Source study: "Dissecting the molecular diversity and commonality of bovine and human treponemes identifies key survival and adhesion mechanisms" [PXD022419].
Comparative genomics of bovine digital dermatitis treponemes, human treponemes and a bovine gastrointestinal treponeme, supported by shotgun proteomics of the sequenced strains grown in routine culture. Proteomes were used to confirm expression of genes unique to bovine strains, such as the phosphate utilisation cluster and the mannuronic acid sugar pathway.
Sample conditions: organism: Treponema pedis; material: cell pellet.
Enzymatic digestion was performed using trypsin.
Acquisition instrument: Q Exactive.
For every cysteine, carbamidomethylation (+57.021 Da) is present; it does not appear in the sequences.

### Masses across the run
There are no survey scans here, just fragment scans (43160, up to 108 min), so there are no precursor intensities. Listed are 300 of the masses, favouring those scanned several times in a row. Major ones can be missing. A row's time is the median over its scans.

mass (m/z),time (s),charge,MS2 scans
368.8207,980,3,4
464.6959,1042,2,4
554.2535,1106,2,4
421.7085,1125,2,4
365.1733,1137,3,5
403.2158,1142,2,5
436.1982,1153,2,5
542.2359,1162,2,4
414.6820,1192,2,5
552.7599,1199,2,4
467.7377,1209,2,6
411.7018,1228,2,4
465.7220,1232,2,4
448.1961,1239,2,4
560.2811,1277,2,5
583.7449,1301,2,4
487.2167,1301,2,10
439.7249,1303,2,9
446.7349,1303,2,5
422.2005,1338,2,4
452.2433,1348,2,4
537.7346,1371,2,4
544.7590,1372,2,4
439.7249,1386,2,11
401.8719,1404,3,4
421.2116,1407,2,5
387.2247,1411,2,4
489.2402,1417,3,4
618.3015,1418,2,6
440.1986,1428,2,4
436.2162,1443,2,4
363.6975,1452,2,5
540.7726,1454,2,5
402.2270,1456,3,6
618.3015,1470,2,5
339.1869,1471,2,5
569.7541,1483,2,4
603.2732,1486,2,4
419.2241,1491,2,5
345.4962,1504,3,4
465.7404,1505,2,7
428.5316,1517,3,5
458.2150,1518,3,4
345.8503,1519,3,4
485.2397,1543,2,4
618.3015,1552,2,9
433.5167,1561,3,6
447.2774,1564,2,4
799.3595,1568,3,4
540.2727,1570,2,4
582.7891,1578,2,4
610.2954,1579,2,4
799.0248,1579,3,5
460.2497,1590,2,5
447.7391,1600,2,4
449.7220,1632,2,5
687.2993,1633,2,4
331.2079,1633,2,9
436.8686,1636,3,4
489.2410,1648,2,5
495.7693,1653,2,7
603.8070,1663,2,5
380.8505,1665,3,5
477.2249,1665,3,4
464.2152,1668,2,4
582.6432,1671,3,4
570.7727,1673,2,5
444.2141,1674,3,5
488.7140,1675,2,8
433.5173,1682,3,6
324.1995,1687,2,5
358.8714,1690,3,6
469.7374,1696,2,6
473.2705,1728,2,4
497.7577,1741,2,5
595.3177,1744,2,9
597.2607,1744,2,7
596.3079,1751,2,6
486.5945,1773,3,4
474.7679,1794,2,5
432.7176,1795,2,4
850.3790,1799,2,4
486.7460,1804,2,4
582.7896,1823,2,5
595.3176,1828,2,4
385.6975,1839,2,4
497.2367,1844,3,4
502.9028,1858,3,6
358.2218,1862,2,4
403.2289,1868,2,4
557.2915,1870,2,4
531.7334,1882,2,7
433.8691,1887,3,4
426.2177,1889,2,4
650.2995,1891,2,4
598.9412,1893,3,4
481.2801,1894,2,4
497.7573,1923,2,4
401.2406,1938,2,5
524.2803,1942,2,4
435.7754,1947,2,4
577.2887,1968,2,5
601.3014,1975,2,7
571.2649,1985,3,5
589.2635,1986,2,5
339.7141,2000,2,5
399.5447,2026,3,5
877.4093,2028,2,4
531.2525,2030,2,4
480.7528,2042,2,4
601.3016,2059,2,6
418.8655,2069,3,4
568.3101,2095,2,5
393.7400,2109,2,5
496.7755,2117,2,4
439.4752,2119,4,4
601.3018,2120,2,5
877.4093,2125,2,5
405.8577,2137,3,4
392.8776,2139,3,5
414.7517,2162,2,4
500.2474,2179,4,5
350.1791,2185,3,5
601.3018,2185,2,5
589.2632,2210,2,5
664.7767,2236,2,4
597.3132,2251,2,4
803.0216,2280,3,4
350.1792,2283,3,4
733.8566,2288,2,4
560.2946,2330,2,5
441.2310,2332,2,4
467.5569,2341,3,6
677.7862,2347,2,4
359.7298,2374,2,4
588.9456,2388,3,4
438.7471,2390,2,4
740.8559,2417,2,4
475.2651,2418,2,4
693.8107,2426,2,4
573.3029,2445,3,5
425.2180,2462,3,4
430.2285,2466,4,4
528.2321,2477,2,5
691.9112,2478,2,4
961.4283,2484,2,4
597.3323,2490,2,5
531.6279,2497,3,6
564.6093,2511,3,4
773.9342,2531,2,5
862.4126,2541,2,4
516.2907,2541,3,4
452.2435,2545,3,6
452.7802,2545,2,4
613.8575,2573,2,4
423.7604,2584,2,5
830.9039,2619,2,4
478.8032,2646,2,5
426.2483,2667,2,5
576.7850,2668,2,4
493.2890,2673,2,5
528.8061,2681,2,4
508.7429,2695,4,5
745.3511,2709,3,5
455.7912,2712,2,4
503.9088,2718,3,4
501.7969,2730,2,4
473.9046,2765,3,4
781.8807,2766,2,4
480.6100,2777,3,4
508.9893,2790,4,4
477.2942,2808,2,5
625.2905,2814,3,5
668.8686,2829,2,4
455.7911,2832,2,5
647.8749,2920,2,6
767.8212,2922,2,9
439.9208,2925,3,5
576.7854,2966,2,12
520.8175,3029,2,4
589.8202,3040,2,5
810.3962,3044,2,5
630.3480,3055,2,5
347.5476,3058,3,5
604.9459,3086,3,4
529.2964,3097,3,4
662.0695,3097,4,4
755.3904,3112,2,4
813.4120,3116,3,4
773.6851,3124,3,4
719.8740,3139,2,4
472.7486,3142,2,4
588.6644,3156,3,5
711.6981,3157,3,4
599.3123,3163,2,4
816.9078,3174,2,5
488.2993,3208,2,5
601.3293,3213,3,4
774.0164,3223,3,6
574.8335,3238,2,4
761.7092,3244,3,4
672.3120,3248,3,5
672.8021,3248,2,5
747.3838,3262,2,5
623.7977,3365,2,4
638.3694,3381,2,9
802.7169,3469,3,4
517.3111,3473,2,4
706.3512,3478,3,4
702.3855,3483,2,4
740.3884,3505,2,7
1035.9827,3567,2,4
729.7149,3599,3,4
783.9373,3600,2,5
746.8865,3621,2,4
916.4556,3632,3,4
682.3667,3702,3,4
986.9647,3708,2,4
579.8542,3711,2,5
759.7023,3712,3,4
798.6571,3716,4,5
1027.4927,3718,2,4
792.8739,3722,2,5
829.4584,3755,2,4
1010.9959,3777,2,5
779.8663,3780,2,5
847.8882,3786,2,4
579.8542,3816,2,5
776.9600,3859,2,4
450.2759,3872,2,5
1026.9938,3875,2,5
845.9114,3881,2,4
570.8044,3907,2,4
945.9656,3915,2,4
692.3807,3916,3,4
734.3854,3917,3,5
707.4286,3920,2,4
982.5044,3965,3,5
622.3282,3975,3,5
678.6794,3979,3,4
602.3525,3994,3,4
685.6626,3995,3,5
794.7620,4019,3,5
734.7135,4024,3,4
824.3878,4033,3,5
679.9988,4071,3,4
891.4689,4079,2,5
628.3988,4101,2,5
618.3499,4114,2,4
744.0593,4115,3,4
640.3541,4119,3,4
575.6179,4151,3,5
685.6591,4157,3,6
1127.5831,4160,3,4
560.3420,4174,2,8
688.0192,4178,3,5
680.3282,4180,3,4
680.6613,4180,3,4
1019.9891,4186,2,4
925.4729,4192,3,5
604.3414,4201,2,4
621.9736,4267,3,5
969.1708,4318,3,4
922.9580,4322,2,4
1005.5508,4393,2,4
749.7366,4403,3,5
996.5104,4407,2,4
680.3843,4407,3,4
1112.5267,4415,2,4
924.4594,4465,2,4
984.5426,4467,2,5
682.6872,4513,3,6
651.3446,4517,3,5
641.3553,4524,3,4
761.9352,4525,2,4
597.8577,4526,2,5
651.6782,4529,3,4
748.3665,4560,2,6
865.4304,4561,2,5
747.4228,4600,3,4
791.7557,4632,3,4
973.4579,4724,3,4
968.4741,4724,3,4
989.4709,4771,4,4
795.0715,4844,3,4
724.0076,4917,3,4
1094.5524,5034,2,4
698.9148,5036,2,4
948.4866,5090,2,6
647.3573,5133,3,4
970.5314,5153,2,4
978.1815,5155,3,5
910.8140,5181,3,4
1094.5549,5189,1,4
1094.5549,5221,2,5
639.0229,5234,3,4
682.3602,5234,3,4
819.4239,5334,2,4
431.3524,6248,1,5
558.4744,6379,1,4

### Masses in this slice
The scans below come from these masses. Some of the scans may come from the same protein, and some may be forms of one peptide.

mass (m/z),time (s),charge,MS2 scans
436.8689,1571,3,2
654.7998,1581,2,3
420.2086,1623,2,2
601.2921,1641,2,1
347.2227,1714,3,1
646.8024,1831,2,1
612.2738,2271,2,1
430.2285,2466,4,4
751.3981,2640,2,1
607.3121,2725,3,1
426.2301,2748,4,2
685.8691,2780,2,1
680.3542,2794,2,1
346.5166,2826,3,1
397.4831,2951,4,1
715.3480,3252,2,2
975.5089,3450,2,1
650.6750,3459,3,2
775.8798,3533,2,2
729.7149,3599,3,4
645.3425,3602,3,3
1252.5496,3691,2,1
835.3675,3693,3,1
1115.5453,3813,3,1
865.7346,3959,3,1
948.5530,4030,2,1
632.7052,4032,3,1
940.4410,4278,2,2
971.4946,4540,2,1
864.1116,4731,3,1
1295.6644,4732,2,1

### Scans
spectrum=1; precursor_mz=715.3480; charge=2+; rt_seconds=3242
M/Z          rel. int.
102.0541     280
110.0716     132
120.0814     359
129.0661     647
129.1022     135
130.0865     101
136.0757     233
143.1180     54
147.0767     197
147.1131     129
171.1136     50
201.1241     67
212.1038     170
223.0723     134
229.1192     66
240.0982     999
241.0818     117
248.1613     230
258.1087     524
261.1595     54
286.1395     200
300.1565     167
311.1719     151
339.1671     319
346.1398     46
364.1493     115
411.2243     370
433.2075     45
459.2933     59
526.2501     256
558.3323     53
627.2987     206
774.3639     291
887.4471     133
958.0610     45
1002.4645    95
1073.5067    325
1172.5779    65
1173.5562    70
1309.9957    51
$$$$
Ions assigned:
| m/z | ion |
|---|---|
| 240.0982 | b2-18 |
| 258.1087 | b2 |
| 411.2243 | y3 |
| 120.0814 | imm. F |
| 1073.5067 | y9 |
| 339.1671 | b3-18 |
| 774.3639 | y6 |
| 102.0541 | a1 |
| 526.2501 | y4 |
| 136.0757 | imm. Y |
| 248.1613 | y2 |
| 627.2987 | y5 |
| 286.1395 | internal VAD |
| 300.1565 | internal ADL |
| 129.1022 | y1-18 |
| 887.4471 | y7 |
| 147.1131 | y1 |
| 241.0818 | b2-17 |
| 364.1493 | internal FTD |
| 130.0865 | y1-17 |
| 1002.4645 | y8 |
| 201.1241 | internal DL-28 |
| 229.1192 | internal DL |
| 1172.5779 | y10 |
| 143.1180 | internal VA-28 |
| 261.1595 | internal LF |
| 171.1136 | internal VA |
| 346.1398 | internal FTD-18 |
Potential peptides:
1) EQVADLFTDYTK: 99%
Source protein: (Fe-S)-binding protein (TPE_1245, S5ZU81, Treponema pedis)

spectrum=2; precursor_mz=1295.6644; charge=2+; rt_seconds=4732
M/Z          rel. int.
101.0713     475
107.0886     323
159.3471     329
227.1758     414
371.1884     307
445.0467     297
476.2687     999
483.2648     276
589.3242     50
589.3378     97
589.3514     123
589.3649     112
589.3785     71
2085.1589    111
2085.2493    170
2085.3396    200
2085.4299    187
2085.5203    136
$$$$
Ions assigned:
| m/z | ion |
|---|---|
| 476.2687 | y4 |
| 101.0713 | imm. Q |
| 227.1758 | b2 |
| 589.3514 | y5 |
Potential peptides:
1) ILQEDGVDVQETDLGEFIISLEK: 60%
Source protein: (Fe-S)-binding protein (TPE_1245, S5ZU81, Treponema pedis), if the peptide is right

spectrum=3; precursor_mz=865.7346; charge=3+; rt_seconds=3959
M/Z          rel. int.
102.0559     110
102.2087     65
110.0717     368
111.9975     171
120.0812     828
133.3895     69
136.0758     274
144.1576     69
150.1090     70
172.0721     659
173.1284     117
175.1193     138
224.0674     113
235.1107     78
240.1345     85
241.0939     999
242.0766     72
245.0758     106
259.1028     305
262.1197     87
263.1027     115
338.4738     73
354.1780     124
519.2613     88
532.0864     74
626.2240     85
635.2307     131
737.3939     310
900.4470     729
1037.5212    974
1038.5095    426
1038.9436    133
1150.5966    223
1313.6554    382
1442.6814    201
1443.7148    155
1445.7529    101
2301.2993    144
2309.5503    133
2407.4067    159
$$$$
Ions assigned:
| m/z | ion |
|---|---|
| 241.0939 | b3-18 |
| 1037.5212 | y8 |
| 120.0812 | imm. F |
| 900.4470 | y7 |
| 172.0721 | b2 |
| 1313.6554 | y10 |
| 110.0717 | imm. H |
| 737.3939 | y6 |
| 259.1028 | b3 |
| 136.0758 | imm. Y |
| 1150.5966 | y9 |
| 1442.6814 | y11 |
| 175.1193 | y1 |
| 354.1780 | b4-18 |
| 263.1027 | internal FD |
| 102.0559 | imm. E |
| 245.0758 | internal DE |
| 519.2613 | b5 |
| 262.1197 | internal NF |
| 242.0766 | b3-17 |
Potential peptides:
1) NGSLFDEENFEYIHYFTQSVR: 99%
Source protein: a variant or close relative of Protein translocase subunit SecA (secA, A0AAE6M922, Treponema phagedenis)

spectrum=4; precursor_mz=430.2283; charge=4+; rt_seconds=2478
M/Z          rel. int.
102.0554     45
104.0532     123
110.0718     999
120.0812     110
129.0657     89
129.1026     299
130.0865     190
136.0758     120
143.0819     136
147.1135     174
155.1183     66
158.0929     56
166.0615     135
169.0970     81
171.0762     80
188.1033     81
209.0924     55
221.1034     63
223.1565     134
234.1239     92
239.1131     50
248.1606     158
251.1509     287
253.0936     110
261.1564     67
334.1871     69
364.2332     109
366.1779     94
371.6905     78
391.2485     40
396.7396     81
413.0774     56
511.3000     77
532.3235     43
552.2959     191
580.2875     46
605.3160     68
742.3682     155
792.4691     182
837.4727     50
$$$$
Ions assigned:
| m/z | ion |
|---|---|
| 110.0718 | imm. H |
| 129.1026 | y1-18 |
| 130.0865 | y1-17 |
| 792.4691 | y7 |
| 147.1135 | y1 |
| 104.0532 | imm. M |
| 364.2332 | internal LHL |
| 188.1033 | a2 |
| 396.7396 | y7^2+ |
| 511.3000 | y4 |
| 334.1871 | internal PVH |
| 261.1564 | y2 |
| 532.3235 | internal PALHL |
Potential peptides:
1) NTPVHMVM(+15.99)PALHLNK: 50%
2) NTPVHM(+15.99)VMPALHLNK: 40%
These differ only in where the modification sits.
Source protein: (Fe-S)-binding protein (TPE_1245, S5ZU81, Treponema pedis)

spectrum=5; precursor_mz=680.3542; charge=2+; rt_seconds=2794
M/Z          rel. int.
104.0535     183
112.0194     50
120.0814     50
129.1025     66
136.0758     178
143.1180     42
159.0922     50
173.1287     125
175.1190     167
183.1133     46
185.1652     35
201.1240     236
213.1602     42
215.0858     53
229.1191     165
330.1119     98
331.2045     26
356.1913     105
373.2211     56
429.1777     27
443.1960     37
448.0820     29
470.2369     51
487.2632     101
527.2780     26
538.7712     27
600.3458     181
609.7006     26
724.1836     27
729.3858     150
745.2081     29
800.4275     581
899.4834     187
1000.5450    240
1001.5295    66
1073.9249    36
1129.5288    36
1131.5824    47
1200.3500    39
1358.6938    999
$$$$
Ions assigned:
| m/z | ion |
|---|---|
| 800.4275 | y7 |
| 1000.5450 | y9 |
| 201.1240 | a2 |
| 104.0535 | imm. M |
| 600.3458 | y5 |
| 175.1190 | y1 |
| 229.1191 | b2 |
| 729.3858 | y6 |
| 356.1913 | y3-17 |
| 487.2632 | y4 |
| 373.2211 | y3 |
| 470.2369 | y4-17 |
| 1131.5824 | y10 |
| 443.1960 | b4-18 |
Potential peptides:
1) LDMTVAEINPTR: 99%
Source protein: Uncharacterized protein (TPE_1930, S6A8T8, Treponema pedis)

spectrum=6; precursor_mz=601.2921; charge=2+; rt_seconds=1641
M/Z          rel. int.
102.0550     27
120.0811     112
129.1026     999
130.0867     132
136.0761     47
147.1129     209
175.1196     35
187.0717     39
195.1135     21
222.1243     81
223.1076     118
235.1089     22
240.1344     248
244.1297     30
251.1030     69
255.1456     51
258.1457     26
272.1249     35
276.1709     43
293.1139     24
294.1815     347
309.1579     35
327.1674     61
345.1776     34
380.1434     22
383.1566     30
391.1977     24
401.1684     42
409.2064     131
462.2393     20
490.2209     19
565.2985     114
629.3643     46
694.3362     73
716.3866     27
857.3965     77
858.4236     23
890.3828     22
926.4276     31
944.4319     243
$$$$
Ions assigned:
| m/z | ion |
|---|---|
| 129.1026 | y1-18 |
| 294.1815 | y2 |
| 240.1344 | b2-18 |
| 944.4319 | y8 |
| 147.1129 | y1 |
| 130.0867 | y1-17 |
| 409.2064 | y3 |
| 223.1076 | internal SY-28 |
| 565.2985 | y5 |
| 120.0811 | imm. F |
| 857.3965 | y7 |
| 694.3362 | y6 |
| 251.1030 | internal SY |
| 327.1674 | b3-18 |
| 136.0761 | imm. Y |
| 276.1709 | y2-18 |
| 401.1684 | internal EGVD |
| 187.0717 | internal EG |
| 272.1249 | internal GVD |
| 345.1776 | b3 |
| 926.4276 | y8-18 |
| 102.0550 | a1 |
| 258.1457 | b2 |
| 391.1977 | y3-18 |
| 293.1139 | internal YE |
| 890.3828 | b8-18 |
| 380.1434 | internal SYE |
| 490.2209 | b4-18 |
Potential peptides:
1) EKSYEGVDFK: 99%
Source protein: (Fe-S)-binding protein (TPE_1245, S5ZU81, Treponema pedis)

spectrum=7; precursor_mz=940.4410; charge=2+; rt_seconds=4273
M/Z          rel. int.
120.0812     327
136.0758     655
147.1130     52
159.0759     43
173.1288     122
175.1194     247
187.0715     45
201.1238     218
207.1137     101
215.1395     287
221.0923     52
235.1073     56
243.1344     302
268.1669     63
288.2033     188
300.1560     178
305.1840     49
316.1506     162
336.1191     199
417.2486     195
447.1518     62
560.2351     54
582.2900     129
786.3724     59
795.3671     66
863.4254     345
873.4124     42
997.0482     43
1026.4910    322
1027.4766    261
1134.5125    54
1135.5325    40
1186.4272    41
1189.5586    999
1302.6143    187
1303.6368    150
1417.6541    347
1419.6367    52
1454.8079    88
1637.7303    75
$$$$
Ions assigned:
| m/z | ion |
|---|---|
| 1189.5586 | y9 |
| 136.0758 | imm. Y |
| 1417.6541 | y11 |
| 863.4254 | y7 |
| 1026.4910 | y8 |
| 243.1344 | b2 |
| 215.1395 | a2 |
| 175.1194 | y1 |
| 336.1191 | internal GYD |
| 417.2486 | y3 |
| 288.2033 | y2 |
| 300.1560 | b3 |
| 1637.7303 | y13 |
| 560.2351 | b5-18 |
| 221.0923 | internal GY |
| 187.0715 | internal EG |
| 159.0759 | internal EG-28 |
Potential peptides:
1) LEGYDIYYSMLDEIR: 99%
Source protein: a variant or close relative of Protein translocase subunit SecA (secA, A0AAE6M922, Treponema phagedenis)

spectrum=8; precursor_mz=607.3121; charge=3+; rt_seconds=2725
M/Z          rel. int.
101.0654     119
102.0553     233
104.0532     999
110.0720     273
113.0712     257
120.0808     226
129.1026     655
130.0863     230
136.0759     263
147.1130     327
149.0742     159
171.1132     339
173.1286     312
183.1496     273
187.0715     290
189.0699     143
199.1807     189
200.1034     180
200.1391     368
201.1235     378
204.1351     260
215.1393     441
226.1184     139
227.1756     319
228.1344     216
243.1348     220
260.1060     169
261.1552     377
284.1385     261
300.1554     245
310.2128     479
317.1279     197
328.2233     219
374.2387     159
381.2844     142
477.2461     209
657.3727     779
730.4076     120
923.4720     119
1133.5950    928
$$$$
Ions assigned:
| m/z | ion |
|---|---|
| 104.0532 | imm. M |
| 1133.5950 | y9 |
| 657.3727 | y5 |
| 129.1026 | y1-18 |
| 261.1552 | y2 |
| 171.1132 | b2 |
| 147.1130 | y1 |
| 110.0720 | imm. H |
| 284.1385 | b3-18 |
| 102.0553 | imm. E |
| 130.0863 | y1-17 |
| 477.2461 | internal PIEH |
| 317.1279 | internal GMQ |
| 374.2387 | y3 |
| 923.4720 | y7 |
Potential peptides:
1) IGMQAGEPIEHPWINK: 90%
Source protein: a variant or close relative of Protein translocase subunit SecA (secA, A0AAE6M922, Treponema phagedenis)

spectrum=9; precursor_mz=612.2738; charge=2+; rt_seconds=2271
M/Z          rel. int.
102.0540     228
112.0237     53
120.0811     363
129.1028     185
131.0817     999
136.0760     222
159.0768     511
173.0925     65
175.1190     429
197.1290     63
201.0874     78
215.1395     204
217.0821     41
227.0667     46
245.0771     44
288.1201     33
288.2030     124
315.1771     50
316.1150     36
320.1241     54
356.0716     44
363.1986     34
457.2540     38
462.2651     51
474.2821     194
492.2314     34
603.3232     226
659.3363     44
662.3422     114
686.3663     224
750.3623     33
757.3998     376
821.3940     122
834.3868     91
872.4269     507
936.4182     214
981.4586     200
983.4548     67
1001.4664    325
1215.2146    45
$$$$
Ions assigned:
| m/z | ion |
|---|---|
| 131.0817 | a2 |
| 159.0768 | b2 |
| 872.4269 | y7-64 |
| 175.1190 | y1 |
| 757.3998 | y6-64 |
| 1001.4664 | y8-64 |
| 102.0540 | imm. E |
| 603.3232 | y4 |
| 686.3663 | y5-64 |
| 936.4182 | y7 |
| 474.2821 | y3 |
| 288.2030 | y2 |
| 821.3940 | y6 |
| 201.0874 | internal AE |
| 173.0925 | internal AE-28 |
| 227.0667 | internal ED-18 |
| 245.0771 | internal ED |
| 217.0821 | internal ED-28 |
| 457.2540 | y3-17 |
| 316.1150 | internal AED |
| 288.1201 | b3 |
| 750.3623 | y5 |
Potential peptides:
1) SAEDAM(+15.99)EWIR: 99%
Source protein: (Fe-S)-binding protein (TPE_1245, S5ZU81, Treponema pedis)

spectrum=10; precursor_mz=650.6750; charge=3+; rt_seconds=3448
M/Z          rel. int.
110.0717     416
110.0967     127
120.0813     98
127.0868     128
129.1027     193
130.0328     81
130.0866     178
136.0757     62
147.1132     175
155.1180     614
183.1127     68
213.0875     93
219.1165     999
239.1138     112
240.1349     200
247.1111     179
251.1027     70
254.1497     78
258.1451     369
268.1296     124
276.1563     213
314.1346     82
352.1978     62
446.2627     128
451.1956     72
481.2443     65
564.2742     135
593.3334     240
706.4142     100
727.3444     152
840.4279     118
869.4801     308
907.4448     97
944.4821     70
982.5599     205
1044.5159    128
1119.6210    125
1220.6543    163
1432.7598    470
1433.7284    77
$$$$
Ions assigned:
| m/z | ion |
|---|---|
| 219.1165 | a2 |
| 1432.7598 | y12 |
| 110.0717 | imm. H |
| 258.1451 | y2-18 |
| 869.4801 | y7 |
| 593.3334 | y5 |
| 276.1563 | y2 |
| 982.5599 | y8 |
| 240.1349 | b3-64 |
| 129.1027 | y1-18 |
| 247.1111 | b2 |
| 130.0866 | y1-17 |
| 147.1132 | y1 |
| 727.3444 | internal PDTHLY |
| 446.2627 | y4 |
| 1119.6210 | y9 |
| 239.1138 | internal TH |
| 706.4142 | y6 |
| 120.0813 | imm. F |
| 213.0875 | internal PD |
| 314.1346 | internal PDT |
| 451.1956 | internal PDTH |
| 183.1127 | b2-64 |
| 481.2443 | internal YIFG |
| 136.0757 | imm. Y |
| 352.1978 | internal THL |
Potential peptides:
1) M(+15.99)VGTLPDTHLYIFGIEK: 99%
Source protein: (Fe-S)-binding protein (TPE_1245, S5ZU81, Treponema pedis)

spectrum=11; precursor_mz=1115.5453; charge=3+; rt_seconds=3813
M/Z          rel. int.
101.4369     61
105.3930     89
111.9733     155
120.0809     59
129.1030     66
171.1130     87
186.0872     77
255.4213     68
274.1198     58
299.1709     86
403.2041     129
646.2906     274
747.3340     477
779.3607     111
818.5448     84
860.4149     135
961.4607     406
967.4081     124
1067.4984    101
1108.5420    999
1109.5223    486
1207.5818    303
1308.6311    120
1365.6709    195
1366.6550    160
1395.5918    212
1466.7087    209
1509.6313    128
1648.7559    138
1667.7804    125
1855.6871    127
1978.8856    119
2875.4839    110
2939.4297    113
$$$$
Ions assigned:
| m/z | ion |
|---|---|
| 1108.5420 | y10 |
| 1109.5223 | precursor-18^3+ |
| 747.3340 | y7 |
| 961.4607 | y9 |
| 1207.5818 | y11 |
| 646.2906 | y6 |
| 1395.5918 | b14 |
| 1466.7087 | y14 |
| 1365.6709 | y13 |
| 1648.7559 | y16-18 |
| 860.4149 | y8 |
| 403.2041 | y4 |
| 967.4081 | b9 |
| 1308.6311 | y12 |
| 779.3607 | b7 |
| 171.1130 | internal AV |
| 299.1709 | internal ANI |
| 186.0872 | internal AN |
| 120.0809 | imm. F |
Potential peptides:
1) DKFTSAEMGVSGANIAVAETGTVFTLTNEGNGR: 90%
Source protein: (Fe-S)-binding protein (TPE_1245, S5ZU81, Treponema pedis)

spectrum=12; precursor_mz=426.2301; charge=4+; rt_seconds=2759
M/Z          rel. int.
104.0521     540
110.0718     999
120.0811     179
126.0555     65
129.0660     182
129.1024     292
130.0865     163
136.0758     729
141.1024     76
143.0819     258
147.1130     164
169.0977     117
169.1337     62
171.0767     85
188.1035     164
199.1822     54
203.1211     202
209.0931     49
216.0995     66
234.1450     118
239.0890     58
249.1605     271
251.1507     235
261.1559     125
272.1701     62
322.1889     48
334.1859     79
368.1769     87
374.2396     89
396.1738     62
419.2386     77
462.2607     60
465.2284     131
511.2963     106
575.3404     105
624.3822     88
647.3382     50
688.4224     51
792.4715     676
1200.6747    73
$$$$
Ions assigned:
| m/z | ion |
|---|---|
| 110.0718 | imm. H |
| 792.4715 | y7 |
| 104.0521 | imm. M |
| 129.1024 | y1-18 |
| 251.1507 | internal LH |
| 147.1130 | y1 |
| 188.1035 | a2 |
| 130.0865 | y1-17 |
| 465.2284 | internal PVHM |
| 261.1559 | y2 |
| 169.0977 | internal PA |
| 511.2963 | y4 |
| 374.2396 | y3 |
| 624.3822 | y5 |
| 368.1769 | internal VHM |
| 334.1859 | internal PVH |
| 419.2386 | internal PALH |
| 141.1024 | internal PA-28 |
| 216.0995 | b2 |
| 462.2607 | y8^2+ |
| 322.1889 | internal ALH |
Potential peptides:
1) NTPVHMVMPALHLNK: 99%
Source protein: (Fe-S)-binding protein (TPE_1245, S5ZU81, Treponema pedis)

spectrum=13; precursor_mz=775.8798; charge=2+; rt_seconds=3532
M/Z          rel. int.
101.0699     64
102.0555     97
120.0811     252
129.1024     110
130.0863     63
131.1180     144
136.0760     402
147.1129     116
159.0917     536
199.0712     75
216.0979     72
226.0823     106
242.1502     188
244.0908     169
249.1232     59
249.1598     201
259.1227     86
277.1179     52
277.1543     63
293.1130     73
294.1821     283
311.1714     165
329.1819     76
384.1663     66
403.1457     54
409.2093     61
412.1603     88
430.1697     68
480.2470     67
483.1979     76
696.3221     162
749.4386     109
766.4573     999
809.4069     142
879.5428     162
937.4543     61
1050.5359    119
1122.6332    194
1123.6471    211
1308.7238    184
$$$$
Ions assigned:
| m/z | ion |
|---|---|
| 159.0917 | imm. W |
| 294.1821 | y2 |
| 120.0811 | imm. F |
| 242.1502 | internal LQ |
| 244.0908 | b2 |
| 311.1714 | internal QLS-18 |
| 696.3221 | y6 |
| 809.4069 | y7 |
| 1050.5359 | y9 |
| 147.1129 | y1 |
| 129.1024 | y1-18 |
| 226.0823 | b2-18 |
| 102.0555 | a1 |
| 412.1603 | b3-18 |
| 329.1819 | internal QLS |
| 483.1979 | b4-18 |
| 216.0979 | a2 |
| 430.1697 | b3 |
| 480.2470 | y4 |
| 101.0699 | imm. Q |
| 277.1543 | y2-17 |
| 130.0863 | y1-17 |
| 937.4543 | y8 |
| 409.2093 | y3 |
| 403.1457 | internal SEAD |
Potential peptides:
1) ENWALQLSEADFK: 99%
Source protein: a variant or close relative of Protein translocase subunit SecA (secA, A0AAE6M922, Treponema phagedenis)

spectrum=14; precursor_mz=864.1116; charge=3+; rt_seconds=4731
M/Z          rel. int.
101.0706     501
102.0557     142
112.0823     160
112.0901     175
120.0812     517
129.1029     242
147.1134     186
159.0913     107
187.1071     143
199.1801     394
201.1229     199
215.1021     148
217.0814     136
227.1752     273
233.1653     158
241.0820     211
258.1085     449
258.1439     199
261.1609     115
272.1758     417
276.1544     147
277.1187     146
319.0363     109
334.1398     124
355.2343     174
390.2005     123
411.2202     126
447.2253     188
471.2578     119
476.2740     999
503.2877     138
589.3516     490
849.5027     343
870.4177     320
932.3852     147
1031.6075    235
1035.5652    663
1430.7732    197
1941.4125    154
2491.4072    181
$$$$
Ions assigned:
| m/z | ion |
|---|---|
| 476.2740 | y4 |
| 1035.5652 | y9 |
| 120.0812 | imm. F |
| 101.0706 | imm. Q |
| 589.3516 | y5 |
| 258.1085 | internal QE |
| 199.1801 | a2 |
| 849.5027 | y7 |
| 870.4177 | b8 |
| 227.1752 | b2 |
| 129.1029 | y1-18 |
| 258.1439 | y2-18 |
| 201.1229 | internal IS |
| 447.2253 | internal LGEF |
| 147.1134 | y1 |
| 355.2343 | b3 |
| 233.1653 | internal FI-28 |
| 215.1021 | internal VD |
| 276.1544 | y2 |
| 277.1187 | internal EF |
| 187.1071 | internal VD-28 |
| 102.0557 | imm. E |
| 503.2877 | internal EFII |
| 217.0814 | internal TD |
| 334.1398 | internal GEF |
| 390.2005 | internal EFI |
| 261.1609 | internal FI |
Potential peptides:
1) ILQEDGVDVQETDLGEFIISLEK: 90%
Source protein: (Fe-S)-binding protein (TPE_1245, S5ZU81, Treponema pedis)

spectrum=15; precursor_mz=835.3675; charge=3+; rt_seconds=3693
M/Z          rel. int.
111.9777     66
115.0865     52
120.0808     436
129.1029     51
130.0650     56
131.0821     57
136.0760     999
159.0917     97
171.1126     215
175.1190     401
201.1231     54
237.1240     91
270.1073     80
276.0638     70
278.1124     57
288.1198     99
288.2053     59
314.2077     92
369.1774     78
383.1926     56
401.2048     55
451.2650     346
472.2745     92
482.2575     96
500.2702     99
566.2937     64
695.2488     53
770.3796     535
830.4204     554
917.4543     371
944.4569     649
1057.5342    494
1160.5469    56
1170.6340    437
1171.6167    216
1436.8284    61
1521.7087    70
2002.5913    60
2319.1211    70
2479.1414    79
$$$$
Ions assigned:
| m/z | ion |
|---|---|
| 136.0760 | imm. Y |
| 770.3796 | y6 |
| 120.0808 | imm. F |
| 175.1190 | y1 |
| 917.4543 | y7 |
| 451.2650 | y3 |
| 276.0638 | internal CD |
| 566.2937 | y4 |
| 288.2053 | y2 |
| 278.1124 | internal YN |
| 1160.5469 | y9 |
| 695.2488 | b6 |
| 115.0865 | a2 |
Potential peptides:
1) AAYNCDITYGTNNEFGFDYLR: 90%
Source protein: a variant or close relative of Protein translocase subunit SecA (secA, A0AAE6M922, Treponema phagedenis)

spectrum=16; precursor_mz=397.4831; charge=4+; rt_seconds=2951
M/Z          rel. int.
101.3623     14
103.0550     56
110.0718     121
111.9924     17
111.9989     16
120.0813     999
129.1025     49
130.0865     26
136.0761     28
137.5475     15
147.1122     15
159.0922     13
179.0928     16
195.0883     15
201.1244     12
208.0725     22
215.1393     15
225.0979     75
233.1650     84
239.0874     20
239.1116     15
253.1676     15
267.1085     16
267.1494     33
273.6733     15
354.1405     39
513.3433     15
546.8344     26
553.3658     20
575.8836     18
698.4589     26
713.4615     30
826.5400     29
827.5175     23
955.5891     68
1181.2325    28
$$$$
Ions assigned:
| m/z | ion |
|---|---|
| 120.0813 | imm. F |
| 110.0718 | imm. H |
| 225.0979 | internal SH |
| 955.5891 | y8 |
| 129.1025 | y1-18 |
| 354.1405 | internal SHE |
| 267.1494 | a2 |
| 713.4615 | y6 |
| 826.5400 | y7 |
| 130.0865 | y1-17 |
| 546.8344 | y9^2+ |
| 267.1085 | internal HE |
| 513.3433 | y4 |
| 239.1116 | internal HE-28 |
| 147.1122 | y1 |
Potential peptides:
1) FFISHEISIRPLK: 99%
Source protein: Uncharacterized protein (TPE_1930, S6A8T8, Treponema pedis)

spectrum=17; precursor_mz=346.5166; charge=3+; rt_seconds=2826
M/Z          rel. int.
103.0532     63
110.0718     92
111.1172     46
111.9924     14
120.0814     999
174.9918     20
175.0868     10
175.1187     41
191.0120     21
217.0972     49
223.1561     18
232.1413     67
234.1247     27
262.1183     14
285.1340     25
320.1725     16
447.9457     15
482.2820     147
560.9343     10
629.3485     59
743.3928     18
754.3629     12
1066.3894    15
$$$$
Ions assigned:
| m/z | ion |
|---|---|
| 120.0814 | imm. F |
| 482.2820 | y4 |
| 110.0718 | imm. H |
| 232.1413 | y2 |
| 629.3485 | y5 |
| 175.1187 | y1 |
| 234.1247 | internal FN-28 |
| 285.1340 | internal FH |
| 743.3928 | y6 |
| 262.1183 | internal FN |
Potential peptides:
1) FFNFHIGR: 99%
Source protein: Uncharacterized protein (TPE_1930, S6A8T8, Treponema pedis)

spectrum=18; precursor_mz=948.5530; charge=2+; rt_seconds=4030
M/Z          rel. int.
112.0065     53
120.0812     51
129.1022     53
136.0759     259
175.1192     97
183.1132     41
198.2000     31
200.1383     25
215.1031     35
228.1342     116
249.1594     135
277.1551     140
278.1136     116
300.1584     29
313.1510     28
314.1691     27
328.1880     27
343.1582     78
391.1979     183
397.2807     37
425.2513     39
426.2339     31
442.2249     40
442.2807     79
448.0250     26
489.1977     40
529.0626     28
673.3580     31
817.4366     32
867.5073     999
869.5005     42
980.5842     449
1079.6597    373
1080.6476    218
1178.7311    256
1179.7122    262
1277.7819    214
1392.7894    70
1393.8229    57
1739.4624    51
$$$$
Ions assigned:
| m/z | ion |
|---|---|
| 867.5073 | y8 |
| 980.5842 | y9 |
| 1079.6597 | y10 |
| 136.0759 | imm. Y |
| 1178.7311 | y11 |
| 1277.7819 | y12 |
| 391.1979 | b3 |
| 277.1551 | b2 |
| 249.1594 | a2 |
| 228.1342 | internal NL |
| 278.1136 | internal YN |
| 175.1192 | y1 |
| 442.2807 | y4 |
| 425.2513 | y4-17 |
| 215.1031 | internal DV |
| 817.4366 | b7 |
| 426.2339 | internal IPTN |
| 313.1510 | internal PTN |
| 328.1880 | internal LDV |
| 314.1691 | internal DVV |
| 200.1383 | internal NL-28 |
Potential peptides:
1) IYNLDVVVIPTNLPVAR: 99%
Source protein: a variant or close relative of Protein translocase subunit SecA (secA, A0AAE6M922, Treponema phagedenis)

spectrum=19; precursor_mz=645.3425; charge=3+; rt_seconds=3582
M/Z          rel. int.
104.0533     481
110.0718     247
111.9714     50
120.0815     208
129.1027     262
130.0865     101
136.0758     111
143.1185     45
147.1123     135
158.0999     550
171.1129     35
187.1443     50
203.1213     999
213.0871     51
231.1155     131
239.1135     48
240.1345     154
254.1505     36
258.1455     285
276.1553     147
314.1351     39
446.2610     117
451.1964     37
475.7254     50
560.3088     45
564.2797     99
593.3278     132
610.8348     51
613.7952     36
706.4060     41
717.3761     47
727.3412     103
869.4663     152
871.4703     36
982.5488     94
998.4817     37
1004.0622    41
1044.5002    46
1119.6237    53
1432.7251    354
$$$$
Compared with scan 10, this peptide measures about 16.00 Da lighter. The peaks in common include that scan's y1, y2, y4, y5, y6, y7, y8 and y9. Shifted by that mass: scan 10's b2 to 231.1155.
Ions assigned:
| m/z | ion |
|---|---|
| 203.1213 | a2 |
| 104.0533 | imm. M |
| 1432.7251 | y12 |
| 258.1455 | y2-18 |
| 129.1027 | y1-18 |
| 110.0718 | imm. H |
| 120.0815 | imm. F |
| 869.4663 | y7 |
| 276.1553 | y2 |
| 147.1123 | y1 |
| 593.3278 | y5 |
| 231.1155 | b2 |
| 446.2610 | y4 |
| 136.0758 | imm. Y |
| 727.3412 | internal PDTHLY |
| 130.0865 | y1-17 |
| 564.2797 | internal PDTHL |
| 982.5488 | y8 |
| 1119.6237 | y9 |
| 610.8348 | y10^2+ |
| 213.0871 | internal PD |
| 239.1135 | internal TH |
| 143.1185 | internal GI-28 |
| 560.3088 | y9^2+ |
| 706.4060 | y6 |
| 314.1351 | internal PDT |
| 171.1129 | internal GI |
Potential peptides:
1) MVGTLPDTHLYIFGIEK: 99%
Source protein: (Fe-S)-binding protein (TPE_1245, S5ZU81, Treponema pedis)

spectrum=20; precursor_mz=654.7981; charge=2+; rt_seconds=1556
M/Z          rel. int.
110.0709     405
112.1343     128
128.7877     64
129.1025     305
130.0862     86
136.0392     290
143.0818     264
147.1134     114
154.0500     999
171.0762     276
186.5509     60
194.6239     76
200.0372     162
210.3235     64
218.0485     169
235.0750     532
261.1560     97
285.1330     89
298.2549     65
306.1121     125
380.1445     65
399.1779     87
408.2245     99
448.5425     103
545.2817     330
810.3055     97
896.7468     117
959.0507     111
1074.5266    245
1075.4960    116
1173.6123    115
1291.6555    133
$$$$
Ions assigned:
| m/z | ion |
|---|---|
| 235.0750 | b2 |
| 110.0709 | imm. H |
| 545.2817 | y4 |
| 129.1025 | y1-18 |
| 171.0762 | b2-64 |
| 1074.5266 | y9 |
| 306.1121 | b3 |
| 147.1134 | y1 |
| 408.2245 | y3 |
| 261.1560 | y2 |
| 399.1779 | internal HFN |
| 130.0862 | y1-17 |
Potential peptides:
1) SM(+15.99)ASEEIHFNK: 99%
Source protein: (Fe-S)-binding protein (TPE_1245, S5ZU81, Treponema pedis)

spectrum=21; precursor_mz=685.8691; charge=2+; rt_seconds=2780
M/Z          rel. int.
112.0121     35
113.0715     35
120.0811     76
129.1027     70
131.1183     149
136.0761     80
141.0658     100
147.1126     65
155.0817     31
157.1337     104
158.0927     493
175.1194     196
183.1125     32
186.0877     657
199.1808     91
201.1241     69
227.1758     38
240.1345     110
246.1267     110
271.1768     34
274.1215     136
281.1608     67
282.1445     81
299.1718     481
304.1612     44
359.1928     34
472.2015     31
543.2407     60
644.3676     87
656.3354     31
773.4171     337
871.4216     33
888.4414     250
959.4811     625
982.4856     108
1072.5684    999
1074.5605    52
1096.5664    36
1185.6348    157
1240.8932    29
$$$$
Ions assigned:
| m/z | ion |
|---|---|
| 1072.5684 | y9 |
| 186.0877 | b2 |
| 959.4811 | y8 |
| 158.0927 | a2 |
| 299.1718 | b3 |
| 773.4171 | y6 |
| 888.4414 | y7 |
| 175.1194 | y1 |
| 199.1808 | internal IL-28 |
| 644.3676 | y5 |
| 282.1445 | b3-17 |
| 281.1608 | b3-18 |
| 304.1612 | y2 |
| 227.1758 | internal IL |
| 271.1768 | a3 |
| 871.4216 | y7-17 |
| 472.2015 | internal DENL |
Potential peptides:
1) NAILADENLIER: 99%
Source protein: a variant or close relative of Protein translocase subunit SecA (secA, A0AAE6M922, Treponema phagedenis)

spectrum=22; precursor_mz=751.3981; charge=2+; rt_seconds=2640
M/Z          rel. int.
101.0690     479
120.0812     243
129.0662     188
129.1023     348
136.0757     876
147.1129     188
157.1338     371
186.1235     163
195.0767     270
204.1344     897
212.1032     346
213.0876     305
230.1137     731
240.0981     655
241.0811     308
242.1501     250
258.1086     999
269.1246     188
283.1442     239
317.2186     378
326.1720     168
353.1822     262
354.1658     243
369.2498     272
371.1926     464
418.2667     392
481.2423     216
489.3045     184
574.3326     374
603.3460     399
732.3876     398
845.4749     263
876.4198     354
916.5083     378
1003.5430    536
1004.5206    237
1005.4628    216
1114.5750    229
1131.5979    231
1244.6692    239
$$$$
Ions assigned:
| m/z | ion |
|---|---|
| 258.1086 | b2 |
| 204.1344 | y2 |
| 230.1137 | a2 |
| 240.0981 | b2-18 |
| 1003.5430 | y10 |
| 101.0690 | a1 |
| 371.1926 | b3 |
| 603.3460 | y6 |
| 732.3876 | y7 |
| 418.2667 | y4 |
| 317.2186 | y3 |
| 916.5083 | y9 |
| 129.1023 | y1-18 |
| 241.0811 | b2-17 |
| 845.4749 | y8 |
| 353.1822 | b3-18 |
| 242.1501 | internal IQ |
| 354.1658 | b3-17 |
| 1131.5979 | y11 |
| 1114.5750 | y11-17 |
| 481.2423 | b4-18 |
| 147.1129 | y1 |
| 489.3045 | y5 |
| 186.1235 | y2-18 |
Potential peptides:
1) QEIQSALENATLGK: 99%
Source protein: (Fe-S)-binding protein (TPE_1245, S5ZU81, Treponema pedis)

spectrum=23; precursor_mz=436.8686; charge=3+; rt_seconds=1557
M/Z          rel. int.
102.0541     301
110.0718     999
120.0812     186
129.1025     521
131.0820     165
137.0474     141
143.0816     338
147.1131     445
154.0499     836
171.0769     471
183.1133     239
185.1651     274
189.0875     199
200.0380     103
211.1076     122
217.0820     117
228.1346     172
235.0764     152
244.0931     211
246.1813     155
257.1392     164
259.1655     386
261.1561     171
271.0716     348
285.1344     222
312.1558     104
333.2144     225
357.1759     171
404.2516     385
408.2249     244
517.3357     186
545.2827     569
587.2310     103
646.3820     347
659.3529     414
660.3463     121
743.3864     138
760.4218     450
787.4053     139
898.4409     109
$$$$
The same neutral mass as scan 20, in a different charge state and at about the same time. Shared peaks include that scan's b2, y1, y2, y3 and y4.
Ions assigned:
| m/z | ion |
|---|---|
| 110.0718 | imm. H |
| 545.2827 | y4 |
| 129.1025 | y1-18 |
| 171.0769 | b2-64 |
| 147.1131 | y1 |
| 102.0541 | imm. E |
| 408.2249 | y3 |
| 120.0812 | imm. F |
| 261.1561 | y2 |
| 131.0820 | y2^2+ |
| 235.0764 | b2 |
| 787.4053 | y6 |
| 898.4409 | y7-18 |
| 587.2310 | b6-64 |
Potential peptides:
1) SM(+15.99)ASEEIHFNK: 99%
Source protein: (Fe-S)-binding protein (TPE_1245, S5ZU81, Treponema pedis)
Probable second peptide in the scan: LNEIASVK, charge 2, m/z 437.26; its peaks: b2 228.1346, y2 246.1813, y3 333.2144, b3 357.1759, y4 404.2516, y5 517.3357, y6 646.3820, y7 760.4218

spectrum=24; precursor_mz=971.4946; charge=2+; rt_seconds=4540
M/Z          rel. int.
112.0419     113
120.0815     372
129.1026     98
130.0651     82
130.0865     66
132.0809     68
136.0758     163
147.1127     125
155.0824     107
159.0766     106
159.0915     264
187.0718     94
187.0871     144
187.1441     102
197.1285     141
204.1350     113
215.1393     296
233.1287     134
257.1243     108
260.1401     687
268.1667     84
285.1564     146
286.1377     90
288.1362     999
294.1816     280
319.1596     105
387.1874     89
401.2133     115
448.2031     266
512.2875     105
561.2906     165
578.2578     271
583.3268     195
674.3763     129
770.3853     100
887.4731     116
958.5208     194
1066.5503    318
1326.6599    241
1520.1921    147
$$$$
Ions assigned:
| m/z | ion |
|---|---|
| 288.1362 | b2 |
| 260.1401 | a2 |
| 120.0815 | imm. F |
| 1066.5503 | y10 |
| 294.1816 | y2 |
| 159.0915 | imm. W |
| 1326.6599 | y12 |
| 583.3268 | y5 |
| 136.0758 | imm. Y |
| 147.1127 | y1 |
| 401.2133 | b3 |
| 155.0824 | internal GP |
| 512.2875 | y4 |
| 129.1026 | y1-18 |
| 130.0865 | y1-17 |
Potential peptides:
1) TWLTNPYGPDTIAAFFK: 99%
Source protein: Uncharacterized protein (TPE_1930, S6A8T8, Treponema pedis)
Probable second peptide in the scan: ITGEVAEWVANVLIEDGK, charge 2, m/z 972.01; its peaks: y2 204.1350, b2 215.1393, y3 319.1596, y4 448.2031, y5 561.2906, y6 674.3763, y9 958.5208

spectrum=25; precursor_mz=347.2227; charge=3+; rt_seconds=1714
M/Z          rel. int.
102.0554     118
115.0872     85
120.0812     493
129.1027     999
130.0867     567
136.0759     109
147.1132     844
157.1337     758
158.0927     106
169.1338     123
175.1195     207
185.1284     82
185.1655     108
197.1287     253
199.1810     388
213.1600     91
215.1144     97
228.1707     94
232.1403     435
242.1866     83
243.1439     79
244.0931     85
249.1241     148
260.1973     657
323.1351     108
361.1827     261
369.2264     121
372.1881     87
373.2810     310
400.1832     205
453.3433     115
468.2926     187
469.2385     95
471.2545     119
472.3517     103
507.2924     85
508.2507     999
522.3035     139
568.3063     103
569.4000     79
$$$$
Ions assigned:
| m/z | ion |
|---|---|
| 129.1027 | y1-18 |
| 147.1132 | y1 |
| 260.1973 | y2 |
| 130.0867 | y1-17 |
| 373.2810 | y3 |
| 471.2545 | b4 |
| 102.0554 | imm. E |
| 568.3063 | b5 |
| 472.3517 | y4 |
| 469.2385 | internal KNEP |
| 228.1707 | b2 |
| 372.1881 | internal KNE |
| 242.1866 | y2-18 |
| 569.4000 | y5 |
Potential peptides:
1) VKNEPVILK: 99%
Source protein: (Fe-S)-binding protein (TPE_1245, S5ZU81, Treponema pedis)

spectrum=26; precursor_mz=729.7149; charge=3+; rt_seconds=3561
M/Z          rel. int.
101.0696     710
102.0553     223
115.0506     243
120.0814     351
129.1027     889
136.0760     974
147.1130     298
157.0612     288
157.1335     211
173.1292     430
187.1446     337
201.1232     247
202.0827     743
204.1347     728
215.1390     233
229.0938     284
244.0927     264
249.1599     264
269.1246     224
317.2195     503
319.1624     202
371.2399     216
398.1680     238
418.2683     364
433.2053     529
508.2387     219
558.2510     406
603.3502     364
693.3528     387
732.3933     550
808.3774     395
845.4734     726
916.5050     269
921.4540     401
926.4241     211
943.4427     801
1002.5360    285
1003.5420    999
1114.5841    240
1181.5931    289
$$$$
Against scan 22, the neutral mass is about 685.34 Da heavier. Shared peaks include that scan's y2, y3, y4, y6, y7, y8, y9 and y10. Moved by the same mass: scan 22's b2 to 943.4427 (b8 here).
Ions assigned:
| m/z | ion |
|---|---|
| 1003.5420 | y10 |
| 129.1027 | y1-18 |
| 943.4427 | b8 |
| 202.0827 | b2 |
| 204.1347 | y2 |
| 845.4734 | y8 |
| 101.0696 | imm. Q |
| 732.3933 | y7 |
| 317.2195 | y3 |
| 558.2510 | b5 |
| 418.2683 | y4 |
| 603.3502 | y6 |
| 187.1446 | internal TL-28 |
| 147.1130 | y1 |
| 916.5050 | y9 |
| 244.0927 | internal NE |
| 201.1232 | y4-17^2+ |
| 1114.5841 | y11-17 |
| 215.1390 | internal TL |
| 102.0553 | imm. E |
| 926.4241 | b8-17 |
Potential peptides:
1) SNENLKQEIQSALENATLGK: 99%
Source protein: (Fe-S)-binding protein (TPE_1245, S5ZU81, Treponema pedis)

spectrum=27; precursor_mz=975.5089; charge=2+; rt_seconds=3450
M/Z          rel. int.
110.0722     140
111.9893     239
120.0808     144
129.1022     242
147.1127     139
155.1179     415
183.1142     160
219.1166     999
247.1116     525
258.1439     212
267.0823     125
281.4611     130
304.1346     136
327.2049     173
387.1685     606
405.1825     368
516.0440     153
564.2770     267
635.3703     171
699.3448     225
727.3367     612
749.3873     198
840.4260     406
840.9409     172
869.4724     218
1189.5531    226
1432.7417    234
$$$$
Same neutral mass as scan 10, in a different charge state and at about the same time. Recurring here: scan 10's b2, y1, y7 and y12.
Ions assigned:
| m/z | ion |
|---|---|
| 219.1166 | a2 |
| 727.3367 | internal PDTHLY |
| 387.1685 | b4-18 |
| 247.1116 | b2 |
| 405.1825 | b4 |
| 564.2770 | internal PDTHL |
| 129.1022 | y1-18 |
| 1432.7417 | y12 |
| 869.4724 | y7 |
| 258.1439 | y2-18 |
| 183.1142 | b2-64 |
| 120.0808 | imm. F |
| 110.0722 | imm. H |
| 147.1127 | y1 |
| 304.1346 | b3 |
Potential peptides:
1) M(+15.99)VGTLPDTHLYIFGIEK: 90%
Source protein: (Fe-S)-binding protein (TPE_1245, S5ZU81, Treponema pedis)

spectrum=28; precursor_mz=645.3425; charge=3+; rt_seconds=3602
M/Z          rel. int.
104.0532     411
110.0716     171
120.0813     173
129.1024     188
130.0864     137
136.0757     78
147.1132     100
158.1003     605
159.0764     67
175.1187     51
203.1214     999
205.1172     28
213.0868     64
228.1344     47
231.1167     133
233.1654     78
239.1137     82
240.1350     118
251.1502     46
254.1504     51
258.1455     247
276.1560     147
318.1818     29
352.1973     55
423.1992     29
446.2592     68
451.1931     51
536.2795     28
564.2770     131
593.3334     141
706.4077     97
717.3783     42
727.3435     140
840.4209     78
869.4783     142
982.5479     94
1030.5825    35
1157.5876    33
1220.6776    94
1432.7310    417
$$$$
Same precursor as scan 19 and at about the same time. Shared peaks include scan 19's y1, y2, y4, y5, y6, y7, y8 and y12.
Ions assigned:
| m/z | ion |
|---|---|
| 203.1214 | a2 |
| 1432.7310 | y12 |
| 104.0532 | imm. M |
| 258.1455 | y2-18 |
| 129.1024 | y1-18 |
| 120.0813 | imm. F |
| 110.0716 | imm. H |
| 276.1560 | y2 |
| 869.4783 | y7 |
| 593.3334 | y5 |
| 727.3435 | internal PDTHLY |
| 130.0864 | y1-17 |
| 231.1167 | b2 |
| 564.2770 | internal PDTHL |
| 147.1132 | y1 |
| 706.4077 | y6 |
| 982.5479 | y8 |
| 1220.6776 | y10 |
| 239.1137 | internal TH |
| 136.0757 | imm. Y |
| 446.2592 | y4 |
| 159.0764 | internal GT |
| 213.0868 | internal PD |
| 352.1973 | internal THL |
| 451.1931 | internal PDTH |
| 251.1502 | internal HL |
| 318.1818 | internal IFG |
Potential peptides:
1) MVGTLPDTHLYIFGIEK: 99%
Source protein: (Fe-S)-binding protein (TPE_1245, S5ZU81, Treponema pedis)

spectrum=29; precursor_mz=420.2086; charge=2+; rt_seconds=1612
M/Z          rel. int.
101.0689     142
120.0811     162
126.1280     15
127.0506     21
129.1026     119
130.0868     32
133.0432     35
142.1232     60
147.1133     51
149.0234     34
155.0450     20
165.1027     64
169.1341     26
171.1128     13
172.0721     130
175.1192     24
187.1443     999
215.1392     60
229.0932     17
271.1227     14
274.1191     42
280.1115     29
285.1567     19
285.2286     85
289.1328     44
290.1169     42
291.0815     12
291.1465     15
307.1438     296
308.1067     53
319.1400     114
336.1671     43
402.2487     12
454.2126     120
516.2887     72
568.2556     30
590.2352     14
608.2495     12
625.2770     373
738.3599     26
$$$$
Ions assigned:
| m/z | ion |
|---|---|
| 187.1443 | a2 |
| 625.2770 | y5 |
| 307.1438 | y2 |
| 120.0811 | imm. F |
| 172.0721 | internal GN |
| 454.2126 | y3 |
| 129.1026 | y1-18 |
| 319.1400 | internal GNF |
| 215.1392 | b2 |
| 308.1067 | internal FC |
| 147.1133 | y1 |
| 289.1328 | y2-18 |
| 290.1169 | y2-17 |
| 133.0432 | imm. C(cam) |
| 130.0868 | y1-17 |
| 568.2556 | y4 |
| 280.1115 | internal FC-28 |
| 738.3599 | y6 |
| 285.1567 | internal LGN |
| 171.1128 | internal LG |
| 608.2495 | y5-17 |
Potential peptides:
1) TLGNFCK: 99%
Source protein: (Fe-S)-binding protein (TPE_1245, S5ZU81, Treponema pedis)

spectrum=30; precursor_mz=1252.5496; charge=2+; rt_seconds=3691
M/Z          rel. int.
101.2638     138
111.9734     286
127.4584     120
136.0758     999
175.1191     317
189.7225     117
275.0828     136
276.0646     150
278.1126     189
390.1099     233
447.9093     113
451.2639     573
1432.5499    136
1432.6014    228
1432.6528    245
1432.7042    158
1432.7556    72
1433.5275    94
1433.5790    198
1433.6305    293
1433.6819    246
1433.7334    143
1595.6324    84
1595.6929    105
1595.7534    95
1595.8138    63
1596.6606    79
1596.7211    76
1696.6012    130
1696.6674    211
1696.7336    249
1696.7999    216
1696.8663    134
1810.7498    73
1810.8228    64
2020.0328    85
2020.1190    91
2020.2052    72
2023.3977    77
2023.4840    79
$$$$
Ions assigned:
| m/z | ion |
|---|---|
| 136.0758 | imm. Y |
| 451.2639 | y3 |
| 175.1191 | y1 |
| 1696.7336 | y14 |
| 1432.6528 | y12 |
| 1595.6929 | y13 |
Potential peptides:
1) AAYNCDITYGTNNEFGFDYLR: 90%
Source protein: a variant or close relative of Protein translocase subunit SecA (secA, A0AAE6M922, Treponema phagedenis)

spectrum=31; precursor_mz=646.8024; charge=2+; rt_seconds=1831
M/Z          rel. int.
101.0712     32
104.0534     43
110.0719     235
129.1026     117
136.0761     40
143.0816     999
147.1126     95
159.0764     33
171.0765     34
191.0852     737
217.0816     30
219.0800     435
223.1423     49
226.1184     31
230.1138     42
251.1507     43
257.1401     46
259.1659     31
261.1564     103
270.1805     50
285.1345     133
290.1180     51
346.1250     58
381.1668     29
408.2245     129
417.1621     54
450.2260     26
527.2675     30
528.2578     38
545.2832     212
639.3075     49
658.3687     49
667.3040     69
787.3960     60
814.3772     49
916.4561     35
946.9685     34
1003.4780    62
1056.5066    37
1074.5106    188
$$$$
Against scan 20, the neutral mass is about 15.99 Da lighter. Shared peaks include scan 20's y1, y2, y3, y4 and y9. Shifted by that mass: scan 20's b2 to 219.0800, b3 to 290.1180.
Ions assigned:
| m/z | ion |
|---|---|
| 191.0852 | a2 |
| 219.0800 | b2 |
| 110.0719 | imm. H |
| 545.2832 | y4 |
| 1074.5106 | y9 |
| 285.1345 | internal HF |
| 408.2245 | y3 |
| 129.1026 | y1-18 |
| 261.1564 | y2 |
| 147.1126 | y1 |
| 1003.4780 | y8 |
| 346.1250 | internal SEE |
| 417.1621 | internal ASEE |
| 290.1180 | b3 |
| 658.3687 | y5 |
| 257.1401 | internal HF-28 |
| 251.1507 | internal IH |
| 104.0534 | imm. M |
| 528.2578 | y4-17 |
| 1056.5066 | y9-18 |
| 916.4561 | y7 |
| 159.0764 | internal AS |
| 217.0816 | internal SE |
Potential peptides:
1) SMASEEIHFNK: 99%
Source protein: (Fe-S)-binding protein (TPE_1245, S5ZU81, Treponema pedis)

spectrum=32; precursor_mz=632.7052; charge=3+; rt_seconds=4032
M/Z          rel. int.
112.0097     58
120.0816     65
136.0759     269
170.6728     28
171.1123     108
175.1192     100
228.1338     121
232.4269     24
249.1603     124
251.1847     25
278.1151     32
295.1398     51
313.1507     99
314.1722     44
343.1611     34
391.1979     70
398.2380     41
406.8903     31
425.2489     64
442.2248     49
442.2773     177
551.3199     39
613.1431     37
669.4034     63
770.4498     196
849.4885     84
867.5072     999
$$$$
The same neutral mass as scan 18, in a different charge state and at about the same time. Shared peaks include that scan's b3, y1, y4 and y8.
Ions assigned:
| m/z | ion |
|---|---|
| 867.5072 | y8 |
| 136.0759 | imm. Y |
| 770.4498 | y7 |
| 442.2773 | y4 |
| 249.1603 | a2 |
| 228.1338 | internal NL |
| 171.1123 | internal VA |
| 175.1192 | y1 |
| 313.1507 | internal PTN |
| 849.4885 | y8-18 |
| 391.1979 | b3 |
| 425.2489 | y4-17 |
| 669.4034 | y6 |
| 295.1398 | internal PTN-18 |
| 314.1722 | internal DVV |
| 343.1611 | internal NLD |
| 278.1151 | internal YN |
Potential peptides:
1) IYNLDVVVIPTNLPVAR: 90%
Source protein: a variant or close relative of Protein translocase subunit SecA (secA, A0AAE6M922, Treponema phagedenis)

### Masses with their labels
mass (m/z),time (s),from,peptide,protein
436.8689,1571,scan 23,SM(+15.99)ASEEIHFNK,(Fe-S)-binding protein (S5ZU81)
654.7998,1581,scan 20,SM(+15.99)ASEEIHFNK,(Fe-S)-binding protein (S5ZU81)
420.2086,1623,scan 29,TLGNFCK,(Fe-S)-binding protein (S5ZU81)
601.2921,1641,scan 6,EKSYEGVDFK,(Fe-S)-binding protein (S5ZU81)
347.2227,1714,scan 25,VKNEPVILK,(Fe-S)-binding protein (S5ZU81)
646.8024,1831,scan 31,SMASEEIHFNK,(Fe-S)-binding protein (S5ZU81)
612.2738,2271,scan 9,SAEDAM(+15.99)EWIR,(Fe-S)-binding protein (S5ZU81)
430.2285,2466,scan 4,NTPVHMVM(+15.99)PALHLNK (site uncertain),(Fe-S)-binding protein (S5ZU81)
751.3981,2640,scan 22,QEIQSALENATLGK,(Fe-S)-binding protein (S5ZU81)
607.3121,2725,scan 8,IGMQAGEPIEHPWINK,a variant or close relative of secA
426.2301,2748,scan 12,NTPVHMVMPALHLNK,(Fe-S)-binding protein (S5ZU81)
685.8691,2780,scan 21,NAILADENLIER,a variant or close relative of secA
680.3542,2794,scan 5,LDMTVAEINPTR,Uncharacterized protein (S6A8T8)
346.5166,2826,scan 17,FFNFHIGR,Uncharacterized protein (S6A8T8)
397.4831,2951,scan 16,FFISHEISIRPLK,Uncharacterized protein (S6A8T8)
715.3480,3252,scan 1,EQVADLFTDYTK,(Fe-S)-binding protein (S5ZU81)
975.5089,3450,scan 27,M(+15.99)VGTLPDTHLYIFGIEK,(Fe-S)-binding protein (S5ZU81)
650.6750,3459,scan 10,M(+15.99)VGTLPDTHLYIFGIEK,(Fe-S)-binding protein (S5ZU81)
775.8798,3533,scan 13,ENWALQLSEADFK,a variant or close relative of secA
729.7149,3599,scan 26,SNENLKQEIQSALENATLGK,(Fe-S)-binding protein (S5ZU81)
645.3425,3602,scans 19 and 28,MVGTLPDTHLYIFGIEK,(Fe-S)-binding protein (S5ZU81)
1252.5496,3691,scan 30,AAYNCDITYGTNNEFGFDYLR,a variant or close relative of secA
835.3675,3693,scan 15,AAYNCDITYGTNNEFGFDYLR,a variant or close relative of secA
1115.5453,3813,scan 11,DKFTSAEMGVSGANIAVAETGTVFTLTNEGNGR,(Fe-S)-binding protein (S5ZU81)
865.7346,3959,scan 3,NGSLFDEENFEYIHYFTQSVR,a variant or close relative of secA
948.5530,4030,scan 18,IYNLDVVVIPTNLPVAR,a variant or close relative of secA
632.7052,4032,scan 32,IYNLDVVVIPTNLPVAR,a variant or close relative of secA
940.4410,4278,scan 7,LEGYDIYYSMLDEIR,a variant or close relative of secA
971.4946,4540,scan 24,TWLTNPYGPDTIAAFFK,Uncharacterized protein (S6A8T8)
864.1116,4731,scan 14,ILQEDGVDVQETDLGEFIISLEK,(Fe-S)-binding protein (S5ZU81)
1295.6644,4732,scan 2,ILQEDGVDVQETDLGEFIISLEK (uncertain),"(Fe-S)-binding protein (S5ZU81), if the peptide is right"

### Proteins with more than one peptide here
- Scans 1, 4, 6, 9, 10, 11, 12, 14, 19, 20, 22, 23, 25, 26, 27, 28, 29 and 31: 12 peptides of (Fe-S)-binding protein (TPE_1245, S5ZU81, Treponema pedis). These scans cover residues 2-28, 35-44, 84-93, 109-178 and 189-238 of its 718 residues. Scan 2 may belong here too.
- Scans 3, 7, 8, 13, 15, 18, 21, 30 and 32: 7 peptides of Protein translocase subunit SecA (secA, A0AAE6M922, Treponema phagedenis) or of its close relatives.
- Scans 5, 16, 17 and 24: 4 peptides of Uncharacterized protein (TPE_1930, S6A8T8, Treponema pedis). These scans cover residues 209-216, 252-276 and 429-445 of its 552 residues.